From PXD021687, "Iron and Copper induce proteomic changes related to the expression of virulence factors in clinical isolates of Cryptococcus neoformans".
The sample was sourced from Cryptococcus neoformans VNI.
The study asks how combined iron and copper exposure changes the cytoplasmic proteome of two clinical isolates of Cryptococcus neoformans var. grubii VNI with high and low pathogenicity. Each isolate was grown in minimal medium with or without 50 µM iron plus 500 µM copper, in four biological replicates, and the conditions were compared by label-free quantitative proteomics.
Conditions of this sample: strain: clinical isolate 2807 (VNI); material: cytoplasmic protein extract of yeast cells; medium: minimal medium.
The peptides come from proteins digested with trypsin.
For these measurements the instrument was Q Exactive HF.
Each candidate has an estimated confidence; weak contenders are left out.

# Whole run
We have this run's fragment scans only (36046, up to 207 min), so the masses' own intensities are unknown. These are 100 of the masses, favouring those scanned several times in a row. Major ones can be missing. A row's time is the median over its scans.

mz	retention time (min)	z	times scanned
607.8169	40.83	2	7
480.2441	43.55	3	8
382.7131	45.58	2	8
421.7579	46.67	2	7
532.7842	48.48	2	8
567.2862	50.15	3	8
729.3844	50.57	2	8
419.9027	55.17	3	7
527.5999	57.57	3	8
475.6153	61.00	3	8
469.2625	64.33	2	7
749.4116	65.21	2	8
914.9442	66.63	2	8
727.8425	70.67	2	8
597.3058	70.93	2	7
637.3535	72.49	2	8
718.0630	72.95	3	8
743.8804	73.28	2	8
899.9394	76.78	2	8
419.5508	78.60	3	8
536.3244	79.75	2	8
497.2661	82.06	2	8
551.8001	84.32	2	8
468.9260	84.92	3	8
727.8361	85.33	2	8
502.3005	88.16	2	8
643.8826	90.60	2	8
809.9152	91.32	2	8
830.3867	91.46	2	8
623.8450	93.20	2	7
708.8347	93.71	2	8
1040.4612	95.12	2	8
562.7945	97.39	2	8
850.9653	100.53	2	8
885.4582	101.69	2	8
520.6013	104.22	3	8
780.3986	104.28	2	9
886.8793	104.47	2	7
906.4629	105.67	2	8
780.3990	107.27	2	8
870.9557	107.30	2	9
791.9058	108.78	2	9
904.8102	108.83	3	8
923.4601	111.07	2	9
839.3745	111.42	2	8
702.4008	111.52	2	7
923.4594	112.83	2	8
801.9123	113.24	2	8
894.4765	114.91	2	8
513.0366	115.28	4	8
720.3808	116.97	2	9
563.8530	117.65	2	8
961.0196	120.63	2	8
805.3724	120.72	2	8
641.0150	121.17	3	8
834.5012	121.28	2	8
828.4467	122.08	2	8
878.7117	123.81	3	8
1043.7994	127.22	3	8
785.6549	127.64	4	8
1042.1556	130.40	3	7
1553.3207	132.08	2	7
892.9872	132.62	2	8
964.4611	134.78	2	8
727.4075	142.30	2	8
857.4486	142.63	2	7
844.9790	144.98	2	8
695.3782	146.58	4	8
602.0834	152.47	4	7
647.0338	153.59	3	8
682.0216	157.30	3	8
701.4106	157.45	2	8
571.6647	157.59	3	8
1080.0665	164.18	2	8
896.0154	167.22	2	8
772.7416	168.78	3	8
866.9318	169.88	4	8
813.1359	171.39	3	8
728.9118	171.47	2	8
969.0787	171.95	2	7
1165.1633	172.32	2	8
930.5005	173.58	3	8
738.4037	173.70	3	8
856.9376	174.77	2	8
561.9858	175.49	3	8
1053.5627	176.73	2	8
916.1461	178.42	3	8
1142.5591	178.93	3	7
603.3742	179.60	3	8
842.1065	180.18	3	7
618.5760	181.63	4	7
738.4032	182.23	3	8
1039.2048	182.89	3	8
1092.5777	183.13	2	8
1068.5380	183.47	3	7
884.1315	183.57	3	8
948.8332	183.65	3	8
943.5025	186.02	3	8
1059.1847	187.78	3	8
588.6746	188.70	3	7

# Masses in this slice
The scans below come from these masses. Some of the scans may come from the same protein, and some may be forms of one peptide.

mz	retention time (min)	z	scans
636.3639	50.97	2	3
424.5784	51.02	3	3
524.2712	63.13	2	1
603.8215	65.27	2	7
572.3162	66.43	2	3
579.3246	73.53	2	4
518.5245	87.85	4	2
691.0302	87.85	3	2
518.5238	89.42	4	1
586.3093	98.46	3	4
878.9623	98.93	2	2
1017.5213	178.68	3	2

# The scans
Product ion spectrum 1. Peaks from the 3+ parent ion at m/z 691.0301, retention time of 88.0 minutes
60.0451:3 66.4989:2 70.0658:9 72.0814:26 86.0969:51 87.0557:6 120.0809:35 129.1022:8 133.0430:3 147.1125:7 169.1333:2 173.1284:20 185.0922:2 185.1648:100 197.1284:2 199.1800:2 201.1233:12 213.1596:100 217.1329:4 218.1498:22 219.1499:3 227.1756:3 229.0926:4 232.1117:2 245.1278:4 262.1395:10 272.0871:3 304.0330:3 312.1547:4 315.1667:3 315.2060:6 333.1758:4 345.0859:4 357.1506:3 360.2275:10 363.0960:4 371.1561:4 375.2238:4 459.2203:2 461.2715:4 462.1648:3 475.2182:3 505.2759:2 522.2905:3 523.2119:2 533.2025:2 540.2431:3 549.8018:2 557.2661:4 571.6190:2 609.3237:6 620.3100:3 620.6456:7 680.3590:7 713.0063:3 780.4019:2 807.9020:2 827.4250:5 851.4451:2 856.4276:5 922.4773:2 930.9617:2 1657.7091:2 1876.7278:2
Plausible peptides: {"LVFPVDYVTADKFDKDAK": "90%"}
From: Phosphoglycerate kinase (CNAG_03358, J9VQN8)
Peaks accounted for: 70.0658: immonium P, 72.0814: immonium V, 86.0969: immonium L/I, 120.0809: immonium F, 129.1022: y1-H2O, 147.1125: y1, 169.1333: internal PV-CO, 185.1648: a2, 197.1284: internal PV, 201.1233: y2-NH3, 213.1596: b2, 217.1329: internal FP-CO, 218.1498: y2, 245.1278: internal FP, 312.1547: internal PVD, 315.1667: y3-H2O, 333.1758: y3, 360.2275: b3, 459.2203: internal FPVD, 461.2715: y4, 475.2182: internal PVDY, 620.3100: y16+++, 620.6456: y16+++ isotope, 807.9020: y14++, 856.4276: y15++

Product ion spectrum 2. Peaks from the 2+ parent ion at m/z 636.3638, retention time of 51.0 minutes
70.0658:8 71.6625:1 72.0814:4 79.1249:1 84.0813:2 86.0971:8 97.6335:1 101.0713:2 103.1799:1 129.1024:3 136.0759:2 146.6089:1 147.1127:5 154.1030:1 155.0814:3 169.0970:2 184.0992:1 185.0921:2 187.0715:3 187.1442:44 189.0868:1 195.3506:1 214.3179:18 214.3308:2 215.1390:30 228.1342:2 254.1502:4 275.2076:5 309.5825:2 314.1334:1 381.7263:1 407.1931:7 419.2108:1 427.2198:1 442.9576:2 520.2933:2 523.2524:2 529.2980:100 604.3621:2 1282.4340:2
Plausible peptides: {"TLPGVAELSEKK": "90%"}
From: Phosphoglycerate kinase (CNAG_03358, J9VQN8)
Peaks accounted for: 70.0658: immonium P, 72.0814: immonium V, 84.0813: immonium K-NH3, 86.0971: immonium L/I, 129.1024: y1-H2O, 147.1127: y1, 155.0814: internal PG, 187.1442: a2, 215.1390: b2, 228.1342: internal GVA, 254.1502: internal PGV, 275.2076: y2, 520.2933: y10-H2O++, 529.2980: y10++, 604.3621: y5

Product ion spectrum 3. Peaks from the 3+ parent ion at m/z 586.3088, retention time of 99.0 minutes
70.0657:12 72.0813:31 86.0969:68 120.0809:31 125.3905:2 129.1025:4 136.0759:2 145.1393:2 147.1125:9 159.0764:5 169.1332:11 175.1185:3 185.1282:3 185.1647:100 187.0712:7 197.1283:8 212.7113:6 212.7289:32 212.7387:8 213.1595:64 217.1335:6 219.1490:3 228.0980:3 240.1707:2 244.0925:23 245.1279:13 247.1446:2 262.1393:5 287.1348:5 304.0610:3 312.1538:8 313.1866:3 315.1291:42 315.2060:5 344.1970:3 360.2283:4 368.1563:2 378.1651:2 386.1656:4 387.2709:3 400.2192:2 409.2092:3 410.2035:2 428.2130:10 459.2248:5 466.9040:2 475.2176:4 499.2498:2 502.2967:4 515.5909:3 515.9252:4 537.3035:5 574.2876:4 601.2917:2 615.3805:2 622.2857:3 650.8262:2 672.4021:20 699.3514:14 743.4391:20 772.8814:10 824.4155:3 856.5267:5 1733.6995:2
Relative to scan 1, the neutral mass is about 314.16 Da lighter. Shared peaks include that scan's b2, b3 and y1. Moved by the same mass, divided by the ion's charge: scan 1's y14++ to 650.8262 (y11++ here), y15++ to 699.3514 (y12++ here), y16+++ to 515.5909 (y13+++ here).
Plausible peptides: {"LVFPVDYVTADKFDK": "99%"}
From: Phosphoglycerate kinase (CNAG_03358, J9VQN8)
Peaks accounted for: 70.0657: immonium P, 72.0813: immonium V, 86.0969: immonium L/I, 120.0809: immonium F, 129.1025: y1-H2O, 136.0759: immonium Y, 147.1125: y1, 159.0764: internal AD-CO, 169.1332: internal PV-CO, 185.1647: a2, 187.0712: internal AD, 197.1283: internal PV, 213.1595: b2, 217.1335: internal FP-CO, 219.1490: internal VF-CO, 245.1279: internal FP, 247.1446: internal VF, 262.1393: y2, 312.1538: internal PVD, 344.1970: internal VFP, 360.2283: b3, 378.1651: internal VDY, 409.2092: y3, 459.2248: internal FPVD, 475.2176: internal PVDY, 515.5909: y13+++, 515.9252: y13+++ isotope, 537.3035: y4, 574.2876: internal PVDYV, 601.2917: y10++, 650.8262: y11++, 699.3514: y12++, 772.8814: y13++, 824.4155: y7

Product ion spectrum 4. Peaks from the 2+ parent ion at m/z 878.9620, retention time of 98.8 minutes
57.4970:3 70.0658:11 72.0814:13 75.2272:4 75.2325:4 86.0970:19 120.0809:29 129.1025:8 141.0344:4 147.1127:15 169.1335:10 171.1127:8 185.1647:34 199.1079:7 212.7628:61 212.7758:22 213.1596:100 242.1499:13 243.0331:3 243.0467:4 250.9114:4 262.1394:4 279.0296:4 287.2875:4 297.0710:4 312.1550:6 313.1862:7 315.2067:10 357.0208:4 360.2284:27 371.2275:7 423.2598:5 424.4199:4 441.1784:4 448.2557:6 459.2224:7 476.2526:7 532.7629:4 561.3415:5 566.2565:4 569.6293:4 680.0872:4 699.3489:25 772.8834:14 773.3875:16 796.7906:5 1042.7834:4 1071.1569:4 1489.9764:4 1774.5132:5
Same neutral mass as scan 3, at another charge and at about the same time. Shared peaks include that scan's b2, b3, y1, y2, y12++ and y13++.
Plausible peptides: {"LVFPVDYVTADKFDK": "90%"}
From: Phosphoglycerate kinase (CNAG_03358, J9VQN8)
Peaks accounted for: 70.0658: immonium P, 72.0814: immonium V, 86.0970: immonium L/I, 120.0809: immonium F, 129.1025: y1-H2O, 147.1127: y1, 185.1647: a2, 213.1596: b2, 262.1394: y2, 312.1550: internal PVD, 360.2284: b3, 459.2224: internal FPVD, 699.3489: y12++, 772.8834: y13++, 773.3875: y13++ isotope

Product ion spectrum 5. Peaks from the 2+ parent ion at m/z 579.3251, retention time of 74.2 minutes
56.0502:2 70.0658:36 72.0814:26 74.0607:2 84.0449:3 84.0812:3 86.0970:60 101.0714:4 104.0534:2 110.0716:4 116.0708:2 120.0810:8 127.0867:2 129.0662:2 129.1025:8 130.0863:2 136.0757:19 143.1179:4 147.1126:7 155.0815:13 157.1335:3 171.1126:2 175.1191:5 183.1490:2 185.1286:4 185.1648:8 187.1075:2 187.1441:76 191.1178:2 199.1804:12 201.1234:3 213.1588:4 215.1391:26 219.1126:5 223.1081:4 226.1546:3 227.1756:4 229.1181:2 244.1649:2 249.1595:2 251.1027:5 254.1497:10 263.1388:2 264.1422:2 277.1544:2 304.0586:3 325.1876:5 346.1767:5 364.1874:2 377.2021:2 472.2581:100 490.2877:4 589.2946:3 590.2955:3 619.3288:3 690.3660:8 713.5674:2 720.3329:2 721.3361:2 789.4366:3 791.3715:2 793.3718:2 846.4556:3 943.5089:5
Relative to scan 2, the neutral mass is about 114.08 Da lighter. The peaks in common include scan 2's b2 and y1. Moved by the same mass, divided by the ion's charge: scan 2's y5 to 490.2877 (y4 here), y10++ to 472.2581 (y9++ here).
Plausible peptides: {"TLPGVAELSE(me)K": "85%"}
From: Phosphoglycerate kinase (CNAG_03358, J9VQN8)
Peaks accounted for: 70.0658: immonium P, 72.0814: immonium V, 74.0607: a1, 84.0449: immonium E-H2O, 84.0812: immonium K-NH3, 86.0970: immonium L/I, 127.0867: internal PG-CO, 129.1025: y1-H2O, 130.0863: y1-NH3, 143.1179: internal VA-CO, 147.1126: y1, 155.0815: internal PG, 171.1126: internal VA, 187.1441: a2, 201.1234: internal LS, 215.1391: b2, 254.1497: internal PGV, 325.1876: internal PGVA, 377.2021: y3, 472.2581: y9++, 490.2877: y4, 619.3288: y5, 690.3660: y6, 789.4366: y7, 846.4556: y8, 943.5089: y9

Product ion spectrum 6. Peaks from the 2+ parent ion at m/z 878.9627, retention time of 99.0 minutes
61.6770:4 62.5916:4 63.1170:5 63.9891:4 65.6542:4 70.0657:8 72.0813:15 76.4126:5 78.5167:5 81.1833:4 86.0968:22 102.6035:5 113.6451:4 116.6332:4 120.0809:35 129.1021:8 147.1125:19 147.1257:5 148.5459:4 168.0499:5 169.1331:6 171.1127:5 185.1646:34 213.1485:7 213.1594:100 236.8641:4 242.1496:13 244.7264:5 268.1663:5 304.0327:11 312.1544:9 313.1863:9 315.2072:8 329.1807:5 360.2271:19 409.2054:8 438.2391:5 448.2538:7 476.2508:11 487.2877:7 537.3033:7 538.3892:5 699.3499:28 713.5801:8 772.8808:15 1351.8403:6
The same precursor as scan 4 and at about the same time. Recurring here: that scan's b2, b3, y1, y12++ and y13++.
Plausible peptides: {"LVFPVDYVTADKFDK": "90%"}
From: Phosphoglycerate kinase (CNAG_03358, J9VQN8)
Peaks accounted for: 70.0657: immonium P, 72.0813: immonium V, 86.0968: immonium L/I, 120.0809: immonium F, 129.1021: y1-H2O, 147.1125: y1, 185.1646: a2, 213.1594: b2, 312.1544: internal PVD, 360.2271: b3, 409.2054: y3, 537.3033: y4, 699.3499: y12++, 772.8808: y13++

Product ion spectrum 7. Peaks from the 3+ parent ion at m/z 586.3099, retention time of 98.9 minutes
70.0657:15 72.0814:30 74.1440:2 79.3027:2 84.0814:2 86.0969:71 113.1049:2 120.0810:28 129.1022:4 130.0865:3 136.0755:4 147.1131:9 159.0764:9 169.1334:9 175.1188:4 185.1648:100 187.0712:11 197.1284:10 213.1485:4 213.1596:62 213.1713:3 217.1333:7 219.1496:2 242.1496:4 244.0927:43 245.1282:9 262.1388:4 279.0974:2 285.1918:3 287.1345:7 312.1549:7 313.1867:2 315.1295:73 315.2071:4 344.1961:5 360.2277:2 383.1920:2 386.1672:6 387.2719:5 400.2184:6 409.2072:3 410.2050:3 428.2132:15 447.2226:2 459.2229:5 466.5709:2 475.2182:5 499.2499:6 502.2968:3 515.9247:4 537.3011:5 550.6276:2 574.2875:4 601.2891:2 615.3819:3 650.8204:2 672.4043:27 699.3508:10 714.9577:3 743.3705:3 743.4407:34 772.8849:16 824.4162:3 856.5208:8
The same neutral mass as scan 4, at another charge and at about the same time. Shared peaks include scan 4's b2, b3, y1, y2, y12++ and y13++.
Plausible peptides: {"LVFPVDYVTADKFDK": "99%"}
From: Phosphoglycerate kinase (CNAG_03358, J9VQN8)
Peaks accounted for: 70.0657: immonium P, 72.0814: immonium V, 84.0814: immonium K-NH3, 86.0969: immonium L/I, 120.0810: immonium F, 129.1022: y1-H2O, 130.0865: y1-NH3, 136.0755: immonium Y, 147.1131: y1, 159.0764: internal AD-CO, 169.1334: internal PV-CO, 185.1648: a2, 187.0712: internal AD, 197.1284: internal PV, 213.1596: b2, 217.1333: internal FP-CO, 245.1282: internal FP, 262.1388: y2, 279.0974: internal DY, 312.1549: internal PVD, 344.1961: internal VFP, 360.2277: b3, 409.2072: y3, 459.2229: internal FPVD, 466.5709: y12+++, 475.2182: internal PVDY, 537.3011: y4, 574.2875: internal PVDYV, 601.2891: y10++, 650.8204: y11++, 699.3508: y12++, 772.8849: y13++, 824.4162: y7

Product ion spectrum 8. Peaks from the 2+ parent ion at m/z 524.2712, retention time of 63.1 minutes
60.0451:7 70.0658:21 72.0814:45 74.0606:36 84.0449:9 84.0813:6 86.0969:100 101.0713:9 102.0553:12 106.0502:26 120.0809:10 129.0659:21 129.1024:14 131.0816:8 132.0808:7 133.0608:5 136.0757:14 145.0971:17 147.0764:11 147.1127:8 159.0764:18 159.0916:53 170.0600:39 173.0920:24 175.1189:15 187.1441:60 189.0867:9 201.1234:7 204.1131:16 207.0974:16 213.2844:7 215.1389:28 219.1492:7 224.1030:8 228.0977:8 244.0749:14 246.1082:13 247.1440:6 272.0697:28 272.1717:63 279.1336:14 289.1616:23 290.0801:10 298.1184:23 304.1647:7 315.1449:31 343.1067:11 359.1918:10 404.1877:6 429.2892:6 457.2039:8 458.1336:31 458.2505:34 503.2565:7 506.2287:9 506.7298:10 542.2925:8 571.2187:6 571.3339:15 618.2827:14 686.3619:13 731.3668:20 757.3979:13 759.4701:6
Plausible peptides: {"TLNNVEIGTS": "60%"}
From: Phosphoglycerate kinase (CNAG_03358, J9VQN8), if the peptide is right
Peaks accounted for: 60.0451: immonium S, 72.0814: immonium V, 74.0606: a1, 84.0449: immonium E-H2O, 86.0969: immonium L/I, 102.0553: immonium E, 106.0502: y1, 187.1441: a2, 189.0867: y2-H2O, 207.0974: y2, 215.1389: b2, 246.1082: y3-H2O, 359.1918: y4-H2O, 457.2039: internal NNVE, 542.2925: b5

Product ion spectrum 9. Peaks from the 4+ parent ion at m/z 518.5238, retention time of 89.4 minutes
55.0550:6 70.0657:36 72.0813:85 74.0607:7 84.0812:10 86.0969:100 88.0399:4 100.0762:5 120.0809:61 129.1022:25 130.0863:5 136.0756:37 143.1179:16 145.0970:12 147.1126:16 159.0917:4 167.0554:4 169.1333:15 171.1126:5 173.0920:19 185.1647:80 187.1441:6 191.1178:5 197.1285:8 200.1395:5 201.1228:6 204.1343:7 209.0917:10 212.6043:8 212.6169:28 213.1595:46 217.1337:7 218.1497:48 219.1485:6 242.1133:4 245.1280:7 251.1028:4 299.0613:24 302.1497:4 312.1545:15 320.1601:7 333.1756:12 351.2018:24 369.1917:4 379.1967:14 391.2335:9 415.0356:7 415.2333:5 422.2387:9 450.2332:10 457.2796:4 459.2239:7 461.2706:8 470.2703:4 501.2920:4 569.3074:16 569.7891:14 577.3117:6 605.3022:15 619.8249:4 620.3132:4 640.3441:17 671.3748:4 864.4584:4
Same neutral mass as scan 1, at another charge. The peaks in common include that scan's b2, y1, y2, y3, y4 and y16+++.
Plausible peptides: {"LVFPVDYVTADKFDKDAK": "90%"}
From: Phosphoglycerate kinase (CNAG_03358, J9VQN8)
Peaks accounted for: 70.0657: immonium P, 72.0813: immonium V, 74.0607: y1++, 84.0812: immonium K-NH3, 86.0969: immonium L/I, 88.0399: immonium D, 120.0809: immonium F, 129.1022: y1-H2O, 130.0863: y1-NH3, 136.0756: immonium Y, 145.0970: internal TA-CO, 147.1126: y1, 169.1333: internal PV-CO, 173.0920: internal TA, 185.1647: a2, 197.1285: internal PV, 200.1395: y2-H2O, 201.1228: y2-NH3, 213.1595: b2, 217.1337: internal FP-CO, 218.1497: y2, 245.1280: internal FP, 312.1545: internal PVD, 333.1756: y3, 457.2796: b4, 459.2239: internal FPVD, 461.2706: y4, 569.7891: y10++, 620.3132: y16+++, 671.3748: b6

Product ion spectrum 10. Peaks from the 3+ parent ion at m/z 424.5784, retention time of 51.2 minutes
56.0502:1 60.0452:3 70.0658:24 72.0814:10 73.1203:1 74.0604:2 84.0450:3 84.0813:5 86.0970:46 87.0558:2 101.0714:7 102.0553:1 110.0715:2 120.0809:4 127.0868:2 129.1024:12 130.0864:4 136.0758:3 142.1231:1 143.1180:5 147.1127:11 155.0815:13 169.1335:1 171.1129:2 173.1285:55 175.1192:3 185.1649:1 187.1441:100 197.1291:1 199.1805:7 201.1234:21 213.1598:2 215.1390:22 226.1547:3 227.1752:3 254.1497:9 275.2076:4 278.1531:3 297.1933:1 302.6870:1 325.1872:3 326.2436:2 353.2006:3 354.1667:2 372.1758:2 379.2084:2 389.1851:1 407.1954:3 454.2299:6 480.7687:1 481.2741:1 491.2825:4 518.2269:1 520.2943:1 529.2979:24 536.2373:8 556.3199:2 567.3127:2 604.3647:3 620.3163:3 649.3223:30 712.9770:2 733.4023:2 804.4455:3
The same neutral mass as scan 2, at another charge and at about the same time. The peaks in common include that scan's b2, y1, y2, y5 and y10++.
Plausible peptides: {"TLPGVAELSEKK": "99%"}
From: Phosphoglycerate kinase (CNAG_03358, J9VQN8)
Peaks accounted for: 60.0452: immonium S, 70.0658: immonium P, 72.0814: immonium V, 74.0604: y1++, 84.0450: immonium E-H2O, 84.0813: immonium K-NH3, 86.0970: immonium L/I, 102.0553: immonium E, 127.0868: internal PG-CO, 129.1024: y1-H2O, 130.0864: y1-NH3, 143.1180: internal VA-CO, 147.1127: y1, 155.0815: internal PG, 171.1129: internal VA, 173.1285: internal LS-CO, 187.1441: a2, 197.1291: b2-H2O, 201.1234: internal LS, 215.1390: b2, 254.1497: internal PGV, 275.2076: y2, 302.6870: y5++, 325.1872: internal PGVA, 353.2006: y10+++, 454.2299: internal PGVAE, 480.7687: y9++, 481.2741: y9++ isotope, 491.2825: y4, 520.2943: y10-H2O++, 529.2979: y10++, 567.3127: internal PGVAEL, 604.3647: y5, 733.4023: y6, 804.4455: y7

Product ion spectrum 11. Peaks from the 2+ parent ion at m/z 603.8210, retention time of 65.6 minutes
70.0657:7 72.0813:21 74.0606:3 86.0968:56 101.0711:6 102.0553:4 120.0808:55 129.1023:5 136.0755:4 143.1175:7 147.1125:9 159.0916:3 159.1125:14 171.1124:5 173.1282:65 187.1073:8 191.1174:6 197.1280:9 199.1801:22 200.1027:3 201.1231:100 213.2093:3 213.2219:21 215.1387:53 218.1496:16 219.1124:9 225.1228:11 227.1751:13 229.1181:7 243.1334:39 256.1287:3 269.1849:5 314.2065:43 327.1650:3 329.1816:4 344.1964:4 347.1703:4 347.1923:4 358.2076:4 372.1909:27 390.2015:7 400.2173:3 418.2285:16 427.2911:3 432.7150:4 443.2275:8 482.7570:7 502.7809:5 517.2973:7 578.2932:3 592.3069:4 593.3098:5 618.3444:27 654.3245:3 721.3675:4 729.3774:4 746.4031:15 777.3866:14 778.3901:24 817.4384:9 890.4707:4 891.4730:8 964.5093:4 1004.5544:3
Plausible peptides: {"ELFAQTVAEAK": "99%"}
From: Phosphoglycerate kinase (CNAG_03358, J9VQN8)
Peaks accounted for: 72.0813: immonium V, 74.0606: immonium T, 86.0968: immonium L/I, 101.0711: immonium Q, 102.0553: a1, 120.0808: immonium F, 129.1023: y1-H2O, 143.1175: internal VA-CO, 147.1125: y1, 171.1124: internal VA, 191.1174: internal FA-CO, 200.1027: internal AQ, 201.1231: y2-NH3, 215.1387: a2, 218.1496: y2, 219.1124: internal FA, 225.1228: b2-H2O, 243.1334: b2, 329.1816: y3-H2O, 347.1703: internal FAQ, 347.1923: y3, 372.1909: b3-H2O, 390.2015: b3, 400.2173: y4-H2O, 418.2285: y4, 443.2275: b4-H2O, 482.7570: y9++, 517.2973: y5, 618.3444: y6, 729.3774: y7-NH3, 746.4031: y7, 817.4384: y8, 964.5093: y9

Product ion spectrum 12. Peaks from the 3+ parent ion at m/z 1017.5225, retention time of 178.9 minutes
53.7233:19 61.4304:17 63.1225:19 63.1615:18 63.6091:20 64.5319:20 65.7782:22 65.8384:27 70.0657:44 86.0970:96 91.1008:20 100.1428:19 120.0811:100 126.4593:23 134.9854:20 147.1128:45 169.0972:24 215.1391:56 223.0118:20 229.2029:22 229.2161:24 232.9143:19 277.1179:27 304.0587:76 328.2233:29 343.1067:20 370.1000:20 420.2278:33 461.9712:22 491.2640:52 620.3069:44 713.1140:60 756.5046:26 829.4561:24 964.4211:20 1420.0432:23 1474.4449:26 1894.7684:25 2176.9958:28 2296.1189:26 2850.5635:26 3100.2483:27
Plausible peptides: {"TILWNGPAGVFEFPAFAGGSNALLEAC(cam)IK": "60%"}
From: Phosphoglycerate kinase (CNAG_03358, J9VQN8), if the peptide is right
Peaks accounted for: 70.0657: immonium P, 86.0970: immonium L/I, 120.0811: immonium F, 147.1128: y1, 215.1391: b2, 328.2233: b3, 420.2278: y3, 491.2640: y4, 620.3069: y5, 829.4561: y7-NH3

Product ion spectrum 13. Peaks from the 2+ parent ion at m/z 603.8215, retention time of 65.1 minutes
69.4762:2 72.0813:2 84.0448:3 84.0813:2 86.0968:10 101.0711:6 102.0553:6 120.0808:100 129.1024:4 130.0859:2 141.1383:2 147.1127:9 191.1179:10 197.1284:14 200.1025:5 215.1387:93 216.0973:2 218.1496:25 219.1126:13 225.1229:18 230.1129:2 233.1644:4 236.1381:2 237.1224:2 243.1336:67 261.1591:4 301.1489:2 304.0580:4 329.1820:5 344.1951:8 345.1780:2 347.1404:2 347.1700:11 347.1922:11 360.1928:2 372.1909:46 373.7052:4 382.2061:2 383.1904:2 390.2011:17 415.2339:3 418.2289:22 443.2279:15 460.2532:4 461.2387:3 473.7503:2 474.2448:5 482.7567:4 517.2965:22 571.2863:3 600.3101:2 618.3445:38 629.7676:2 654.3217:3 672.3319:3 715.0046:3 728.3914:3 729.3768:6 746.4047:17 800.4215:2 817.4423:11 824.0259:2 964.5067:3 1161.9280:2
Same precursor as scan 11. Shared peaks include that scan's y3, y4, y5, y6, y7, y8, y9 and y9++.
Plausible peptides: {"ELFAQTVAEAK": "99%"}
From: Phosphoglycerate kinase (CNAG_03358, J9VQN8)
Peaks accounted for: 72.0813: immonium V, 84.0448: immonium E-H2O, 84.0813: immonium K-NH3, 86.0968: immonium L/I, 101.0711: immonium Q, 102.0553: a1, 120.0808: immonium F, 129.1024: y1-H2O, 130.0859: y1-NH3, 147.1127: y1, 191.1179: internal FA-CO, 200.1025: internal AQ, 215.1387: a2, 218.1496: y2, 219.1126: internal FA, 225.1229: b2-H2O, 230.1129: internal QT, 233.1644: internal LF-CO, 243.1336: b2, 261.1591: internal LF, 301.1489: internal AQT, 329.1820: y3-H2O, 347.1700: internal FAQ, 347.1922: y3, 372.1909: b3-H2O, 373.7052: y7++, 390.2011: b3, 418.2289: y4, 443.2279: b4-H2O, 460.2532: internal LFAQ, 461.2387: b4, 473.7503: y9-H2O++, 474.2448: y9-NH3++, 482.7567: y9++, 517.2965: y5, 571.2863: b5-H2O, 618.3445: y6, 672.3319: b6-H2O, 728.3914: y7-H2O, 729.3768: y7-NH3, 746.4047: y7, 817.4423: y8, 964.5067: y9

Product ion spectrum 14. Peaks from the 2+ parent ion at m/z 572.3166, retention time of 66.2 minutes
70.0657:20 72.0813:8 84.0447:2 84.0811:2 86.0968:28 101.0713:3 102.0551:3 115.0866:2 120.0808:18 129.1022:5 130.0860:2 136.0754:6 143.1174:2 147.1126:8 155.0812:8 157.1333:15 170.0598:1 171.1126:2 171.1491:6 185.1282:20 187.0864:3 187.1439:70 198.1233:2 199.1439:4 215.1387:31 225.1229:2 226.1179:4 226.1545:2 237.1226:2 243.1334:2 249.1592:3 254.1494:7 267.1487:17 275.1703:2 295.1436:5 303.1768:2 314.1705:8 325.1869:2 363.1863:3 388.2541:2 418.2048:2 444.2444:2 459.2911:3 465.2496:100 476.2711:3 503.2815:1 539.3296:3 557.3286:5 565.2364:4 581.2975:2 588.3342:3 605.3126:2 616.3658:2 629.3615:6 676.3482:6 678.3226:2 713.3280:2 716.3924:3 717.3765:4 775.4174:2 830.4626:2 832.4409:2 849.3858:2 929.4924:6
Compared with scan 5, the neutral mass is about 14.02 Da lighter. The peaks in common include scan 5's b2 and y1. Shifted by that mass: scan 5's y3 to 363.1863, y4 to 476.2711, y5 to 605.3126, y6 to 676.3482, y7 to 775.4174.
Plausible peptides: {"TLPGVAELSEK": "99%"}
From: Phosphoglycerate kinase (CNAG_03358, J9VQN8)
Peaks accounted for: 70.0657: immonium P, 72.0813: immonium V, 84.0447: immonium E-H2O, 84.0811: immonium K-NH3, 86.0968: immonium L/I, 102.0551: immonium E, 129.1022: y1-H2O, 130.0860: y1-NH3, 143.1174: internal VA-CO, 147.1126: y1, 155.0812: internal PG, 171.1126: internal VA, 187.1439: a2, 215.1387: b2, 225.1229: internal EL-H2O, 243.1334: internal EL, 254.1494: internal PGV, 314.1705: internal AEL, 325.1869: internal PGVA, 363.1863: y3, 465.2496: y9++, 476.2711: y4, 605.3126: y5, 676.3482: y6, 775.4174: y7, 832.4409: y8, 929.4924: y9
Likely also present: FFGNLM(ox)DAGR, 2+, precursor 572.27. Ions: 295.1436: b2, 303.1768: y3, 418.2048: y4, 565.2364: y5, 678.3226: y6, 849.3858: y8

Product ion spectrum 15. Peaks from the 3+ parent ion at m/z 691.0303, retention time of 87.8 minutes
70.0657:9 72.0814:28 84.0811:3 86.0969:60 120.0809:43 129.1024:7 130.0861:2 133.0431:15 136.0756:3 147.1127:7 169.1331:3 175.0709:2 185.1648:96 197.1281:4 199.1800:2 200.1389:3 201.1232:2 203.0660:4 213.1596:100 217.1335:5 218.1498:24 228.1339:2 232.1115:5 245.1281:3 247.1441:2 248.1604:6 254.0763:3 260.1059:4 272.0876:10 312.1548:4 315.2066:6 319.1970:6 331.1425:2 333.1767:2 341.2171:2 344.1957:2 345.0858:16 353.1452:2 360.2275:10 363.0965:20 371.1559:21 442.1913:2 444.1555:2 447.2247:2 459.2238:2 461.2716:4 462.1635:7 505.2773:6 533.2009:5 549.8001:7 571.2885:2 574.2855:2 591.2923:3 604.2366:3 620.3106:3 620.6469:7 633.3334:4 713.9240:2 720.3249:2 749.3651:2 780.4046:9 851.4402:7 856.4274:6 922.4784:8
Same precursor as scan 1 and at about the same time. Shared peaks include that scan's b2, b3, y1, y2, y3, y4, y15++ and y16+++.
Plausible peptides: {"LVFPVDYVTADKFDKDAK": "90%"}
From: Phosphoglycerate kinase (CNAG_03358, J9VQN8)
Peaks accounted for: 70.0657: immonium P, 72.0814: immonium V, 84.0811: immonium K-NH3, 86.0969: immonium L/I, 120.0809: immonium F, 129.1024: y1-H2O, 130.0861: y1-NH3, 136.0756: immonium Y, 147.1127: y1, 169.1331: internal PV-CO, 185.1648: a2, 197.1281: internal PV, 200.1389: y2-H2O, 201.1232: y2-NH3, 213.1596: b2, 217.1335: internal FP-CO, 218.1498: y2, 245.1281: internal FP, 247.1441: internal VF, 312.1548: internal PVD, 333.1767: y3, 344.1957: internal VFP, 360.2275: b3, 459.2238: internal FPVD, 461.2716: y4, 571.2885: y15+++, 574.2855: internal PVDYV, 620.3106: y16+++, 620.6469: y16+++ isotope, 749.3651: y13-H2O++, 856.4274: y15++

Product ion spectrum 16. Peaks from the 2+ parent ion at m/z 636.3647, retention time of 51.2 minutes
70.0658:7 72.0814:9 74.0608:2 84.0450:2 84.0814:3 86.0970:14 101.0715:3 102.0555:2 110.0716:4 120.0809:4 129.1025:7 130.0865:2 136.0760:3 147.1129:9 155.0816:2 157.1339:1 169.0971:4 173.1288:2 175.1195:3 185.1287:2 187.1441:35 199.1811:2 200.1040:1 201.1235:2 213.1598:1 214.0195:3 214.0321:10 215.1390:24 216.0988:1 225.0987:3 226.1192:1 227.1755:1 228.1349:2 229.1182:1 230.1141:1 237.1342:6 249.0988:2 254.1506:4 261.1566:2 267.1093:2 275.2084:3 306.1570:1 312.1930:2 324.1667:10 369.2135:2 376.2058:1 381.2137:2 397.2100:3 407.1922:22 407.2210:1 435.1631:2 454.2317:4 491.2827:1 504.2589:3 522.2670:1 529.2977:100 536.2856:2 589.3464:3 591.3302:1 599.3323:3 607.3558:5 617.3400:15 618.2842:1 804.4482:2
Same neutral mass as scan 10, at another charge and at about the same time. Recurring here: scan 10's b2, y1, y2, y4, y7 and y10++.
Plausible peptides: {"TLPGVAELSEKK": "99%"}
From: Phosphoglycerate kinase (CNAG_03358, J9VQN8)
Peaks accounted for: 70.0658: immonium P, 72.0814: immonium V, 74.0608: a1, 84.0450: immonium E-H2O, 84.0814: immonium K-NH3, 86.0970: immonium L/I, 102.0555: immonium E, 129.1025: y1-H2O, 130.0865: y1-NH3, 147.1129: y1, 155.0816: internal PG, 173.1288: internal LS-CO, 187.1441: a2, 201.1235: internal LS, 215.1390: b2, 228.1349: internal GVA, 254.1506: internal PGV, 275.2084: y2, 312.1930: b3, 369.2135: b4, 454.2317: internal PGVAE, 491.2827: y4, 529.2977: y10++, 804.4482: y7

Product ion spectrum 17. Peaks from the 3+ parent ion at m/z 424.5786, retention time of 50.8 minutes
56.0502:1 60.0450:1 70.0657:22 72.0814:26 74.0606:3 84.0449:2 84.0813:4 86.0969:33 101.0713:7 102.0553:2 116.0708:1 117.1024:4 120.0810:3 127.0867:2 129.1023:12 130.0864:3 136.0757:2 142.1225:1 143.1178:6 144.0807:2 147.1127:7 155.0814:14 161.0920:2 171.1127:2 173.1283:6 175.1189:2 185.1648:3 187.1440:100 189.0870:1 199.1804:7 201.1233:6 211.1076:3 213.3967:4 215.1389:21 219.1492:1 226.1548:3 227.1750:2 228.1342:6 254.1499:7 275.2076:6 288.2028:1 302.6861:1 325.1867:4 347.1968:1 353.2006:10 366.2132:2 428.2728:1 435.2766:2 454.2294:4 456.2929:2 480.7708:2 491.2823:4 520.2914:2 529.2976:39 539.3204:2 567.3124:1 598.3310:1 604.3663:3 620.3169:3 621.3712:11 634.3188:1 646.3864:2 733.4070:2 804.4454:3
Same precursor as scan 10 and at about the same time. Recurring here: that scan's y4, y5, y5++, y6, y7, y9++, y10++ and y10+++.
Plausible peptides: {"TLPGVAELSEKK": "99%"}
From: Phosphoglycerate kinase (CNAG_03358, J9VQN8)
Peaks accounted for: 60.0450: immonium S, 70.0657: immonium P, 72.0814: immonium V, 74.0606: y1++, 84.0449: immonium E-H2O, 84.0813: immonium K-NH3, 86.0969: immonium L/I, 102.0553: immonium E, 127.0867: internal PG-CO, 129.1023: y1-H2O, 130.0864: y1-NH3, 143.1178: internal VA-CO, 147.1127: y1, 155.0814: internal PG, 171.1127: internal VA, 173.1283: internal LS-CO, 187.1440: a2, 201.1233: internal LS, 215.1389: b2, 228.1342: internal GVA, 254.1499: internal PGV, 275.2076: y2, 302.6861: y5++, 325.1867: internal PGVA, 353.2006: y10+++, 454.2294: internal PGVAE, 480.7708: y9++, 491.2823: y4, 520.2914: y10-H2O++, 529.2976: y10++, 539.3204: b6, 567.3124: internal PGVAEL, 604.3663: y5, 733.4070: y6, 804.4454: y7

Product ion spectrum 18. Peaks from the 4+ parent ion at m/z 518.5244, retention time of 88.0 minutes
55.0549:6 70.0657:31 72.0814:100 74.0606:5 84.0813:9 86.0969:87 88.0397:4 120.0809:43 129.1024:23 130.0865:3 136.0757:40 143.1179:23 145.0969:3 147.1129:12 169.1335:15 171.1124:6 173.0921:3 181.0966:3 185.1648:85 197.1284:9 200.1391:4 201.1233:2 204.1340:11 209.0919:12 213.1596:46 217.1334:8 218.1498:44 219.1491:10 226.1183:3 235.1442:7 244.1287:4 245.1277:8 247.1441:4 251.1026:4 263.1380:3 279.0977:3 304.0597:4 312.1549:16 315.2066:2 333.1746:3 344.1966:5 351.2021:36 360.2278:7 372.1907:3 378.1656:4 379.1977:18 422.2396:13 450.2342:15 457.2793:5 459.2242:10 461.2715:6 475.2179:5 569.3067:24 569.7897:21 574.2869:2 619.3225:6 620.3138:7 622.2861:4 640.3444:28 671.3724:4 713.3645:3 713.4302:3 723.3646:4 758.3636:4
The same neutral mass as scan 1, in a different charge state and at about the same time. The peaks in common include that scan's b2, b3, y1, y2, y3, y4 and y16+++.
Plausible peptides: {"LVFPVDYVTADKFDKDAK": "99%"}
From: Phosphoglycerate kinase (CNAG_03358, J9VQN8)
Peaks accounted for: 70.0657: immonium P, 72.0814: immonium V, 74.0606: y1++, 84.0813: immonium K-NH3, 86.0969: immonium L/I, 88.0397: immonium D, 120.0809: immonium F, 129.1024: y1-H2O, 130.0865: y1-NH3, 136.0757: immonium Y, 145.0969: internal TA-CO, 147.1129: y1, 169.1335: internal PV-CO, 173.0921: internal TA, 185.1648: a2, 197.1284: internal PV, 200.1391: y2-H2O, 201.1233: y2-NH3, 213.1596: b2, 217.1334: internal FP-CO, 218.1498: y2, 219.1491: internal VF-CO, 235.1442: internal YV-CO, 244.1287: internal DK, 245.1277: internal FP, 247.1441: internal VF, 251.1026: internal DY-CO, 263.1380: internal YV, 279.0977: internal DY, 312.1549: internal PVD, 333.1746: y3, 344.1966: internal VFP, 360.2278: b3, 378.1656: internal VDY, 457.2793: b4, 459.2242: internal FPVD, 461.2715: y4, 475.2179: internal PVDY, 569.7897: y10++, 574.2869: internal PVDYV, 619.3225: y11++, 620.3138: y16+++, 671.3724: b6, 723.3646: y6, 758.3636: y13++
Likely also present: EPGLAFAFGK, 2+, precursor 518.78. Ions: 204.1340: y2, 351.2021: y3, 422.2396: y4, 569.3067: y5, 640.3444: y6

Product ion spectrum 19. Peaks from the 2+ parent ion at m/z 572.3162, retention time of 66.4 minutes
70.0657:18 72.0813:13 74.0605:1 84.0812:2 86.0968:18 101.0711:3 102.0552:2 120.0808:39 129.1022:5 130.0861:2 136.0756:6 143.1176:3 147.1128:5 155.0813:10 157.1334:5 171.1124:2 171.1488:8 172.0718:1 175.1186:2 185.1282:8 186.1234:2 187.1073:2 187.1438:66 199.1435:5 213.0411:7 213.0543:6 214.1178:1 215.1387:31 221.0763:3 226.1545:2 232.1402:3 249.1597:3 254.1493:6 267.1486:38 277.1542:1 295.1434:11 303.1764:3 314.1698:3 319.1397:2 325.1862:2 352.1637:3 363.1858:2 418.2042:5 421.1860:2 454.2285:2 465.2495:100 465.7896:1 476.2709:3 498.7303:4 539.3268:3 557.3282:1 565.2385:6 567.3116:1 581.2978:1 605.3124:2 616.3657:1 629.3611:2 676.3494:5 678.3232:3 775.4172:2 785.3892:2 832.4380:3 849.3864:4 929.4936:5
Same precursor as scan 14 and at about the same time. The peaks in common include scan 14's y3, y4, y5, y6, y7, y8, y9 and y9++.
Plausible peptides: {"TLPGVAELSEK": "99%"}
From: Phosphoglycerate kinase (CNAG_03358, J9VQN8)
Peaks accounted for: 70.0657: immonium P, 72.0813: immonium V, 74.0605: a1, 84.0812: immonium K-NH3, 86.0968: immonium L/I, 102.0552: immonium E, 129.1022: y1-H2O, 130.0861: y1-NH3, 143.1176: internal VA-CO, 147.1128: y1, 155.0813: internal PG, 171.1124: internal VA, 187.1438: a2, 215.1387: b2, 254.1493: internal PGV, 314.1698: internal AEL, 325.1862: internal PGVA, 363.1858: y3, 454.2285: internal PGVAE, 465.2495: y9++, 476.2709: y4, 567.3116: internal PGVAEL, 605.3124: y5, 676.3494: y6, 775.4172: y7, 832.4380: y8, 929.4936: y9
Likely also present: FFGNLM(ox)DAGR, 2+, precursor 572.27. Ions: 175.1186: y1, 232.1402: y2, 295.1434: b2, 303.1764: y3, 352.1637: b3, 418.2042: y4, 565.2385: y5, 678.3232: y6, 849.3864: y8

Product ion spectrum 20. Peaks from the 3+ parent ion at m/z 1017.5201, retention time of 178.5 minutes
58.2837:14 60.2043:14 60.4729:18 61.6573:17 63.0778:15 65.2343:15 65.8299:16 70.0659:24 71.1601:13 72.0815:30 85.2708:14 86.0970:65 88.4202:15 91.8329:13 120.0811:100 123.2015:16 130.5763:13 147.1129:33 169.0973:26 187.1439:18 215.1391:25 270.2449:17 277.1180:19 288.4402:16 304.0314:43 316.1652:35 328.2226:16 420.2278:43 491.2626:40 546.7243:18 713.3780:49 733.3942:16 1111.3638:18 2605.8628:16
Plausible peptides: {"TILWNGPAGVFEFPAFAGGSNALLEAC(cam)IK": "60%"}
From: Phosphoglycerate kinase (CNAG_03358, J9VQN8), if the peptide is right
Peaks accounted for: 70.0659: immonium P, 72.0815: immonium V, 86.0970: immonium L/I, 120.0811: immonium F, 147.1129: y1, 169.0973: internal PA, 187.1439: a2, 215.1391: b2, 277.1180: internal FE, 316.1652: internal FPA, 328.2226: b3, 420.2278: y3, 491.2626: y4, 733.3942: y6

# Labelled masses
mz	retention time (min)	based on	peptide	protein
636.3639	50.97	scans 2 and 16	TLPGVAELSEKK	Phosphoglycerate kinase (J9VQN8)
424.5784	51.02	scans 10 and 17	TLPGVAELSEKK	Phosphoglycerate kinase (J9VQN8)
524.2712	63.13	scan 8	TLNNVEIGTS (uncertain)	Phosphoglycerate kinase (J9VQN8), if the peptide is right
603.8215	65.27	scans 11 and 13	ELFAQTVAEAK	Phosphoglycerate kinase (J9VQN8)
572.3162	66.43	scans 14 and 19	TLPGVAELSEK	Phosphoglycerate kinase (J9VQN8)
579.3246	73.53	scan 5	TLPGVAELSE(me)K	Phosphoglycerate kinase (J9VQN8)
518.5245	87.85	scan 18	LVFPVDYVTADKFDKDAK	Phosphoglycerate kinase (J9VQN8)
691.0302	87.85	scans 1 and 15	LVFPVDYVTADKFDKDAK	Phosphoglycerate kinase (J9VQN8)
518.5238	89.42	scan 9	LVFPVDYVTADKFDKDAK	Phosphoglycerate kinase (J9VQN8)
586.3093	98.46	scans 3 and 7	LVFPVDYVTADKFDK	Phosphoglycerate kinase (J9VQN8)
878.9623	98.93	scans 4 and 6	LVFPVDYVTADKFDK	Phosphoglycerate kinase (J9VQN8)
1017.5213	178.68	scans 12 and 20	TILWNGPAGVFEFPAFAGGSNALLEAC(cam)IK (uncertain)	Phosphoglycerate kinase (J9VQN8), if the peptide is right

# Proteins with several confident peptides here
- Scans 1, 2, 3, 4, 5, 6, 7, 9, 10, 11, 13, 14, 15, 16, 17, 18 and 19: 5 peptides of Phosphoglycerate kinase (CNAG_03358, J9VQN8). These scans cover residues 279-296, 321-331 and 406-417 of its 417 residues. Scans 8, 12 and 20 may belong here too.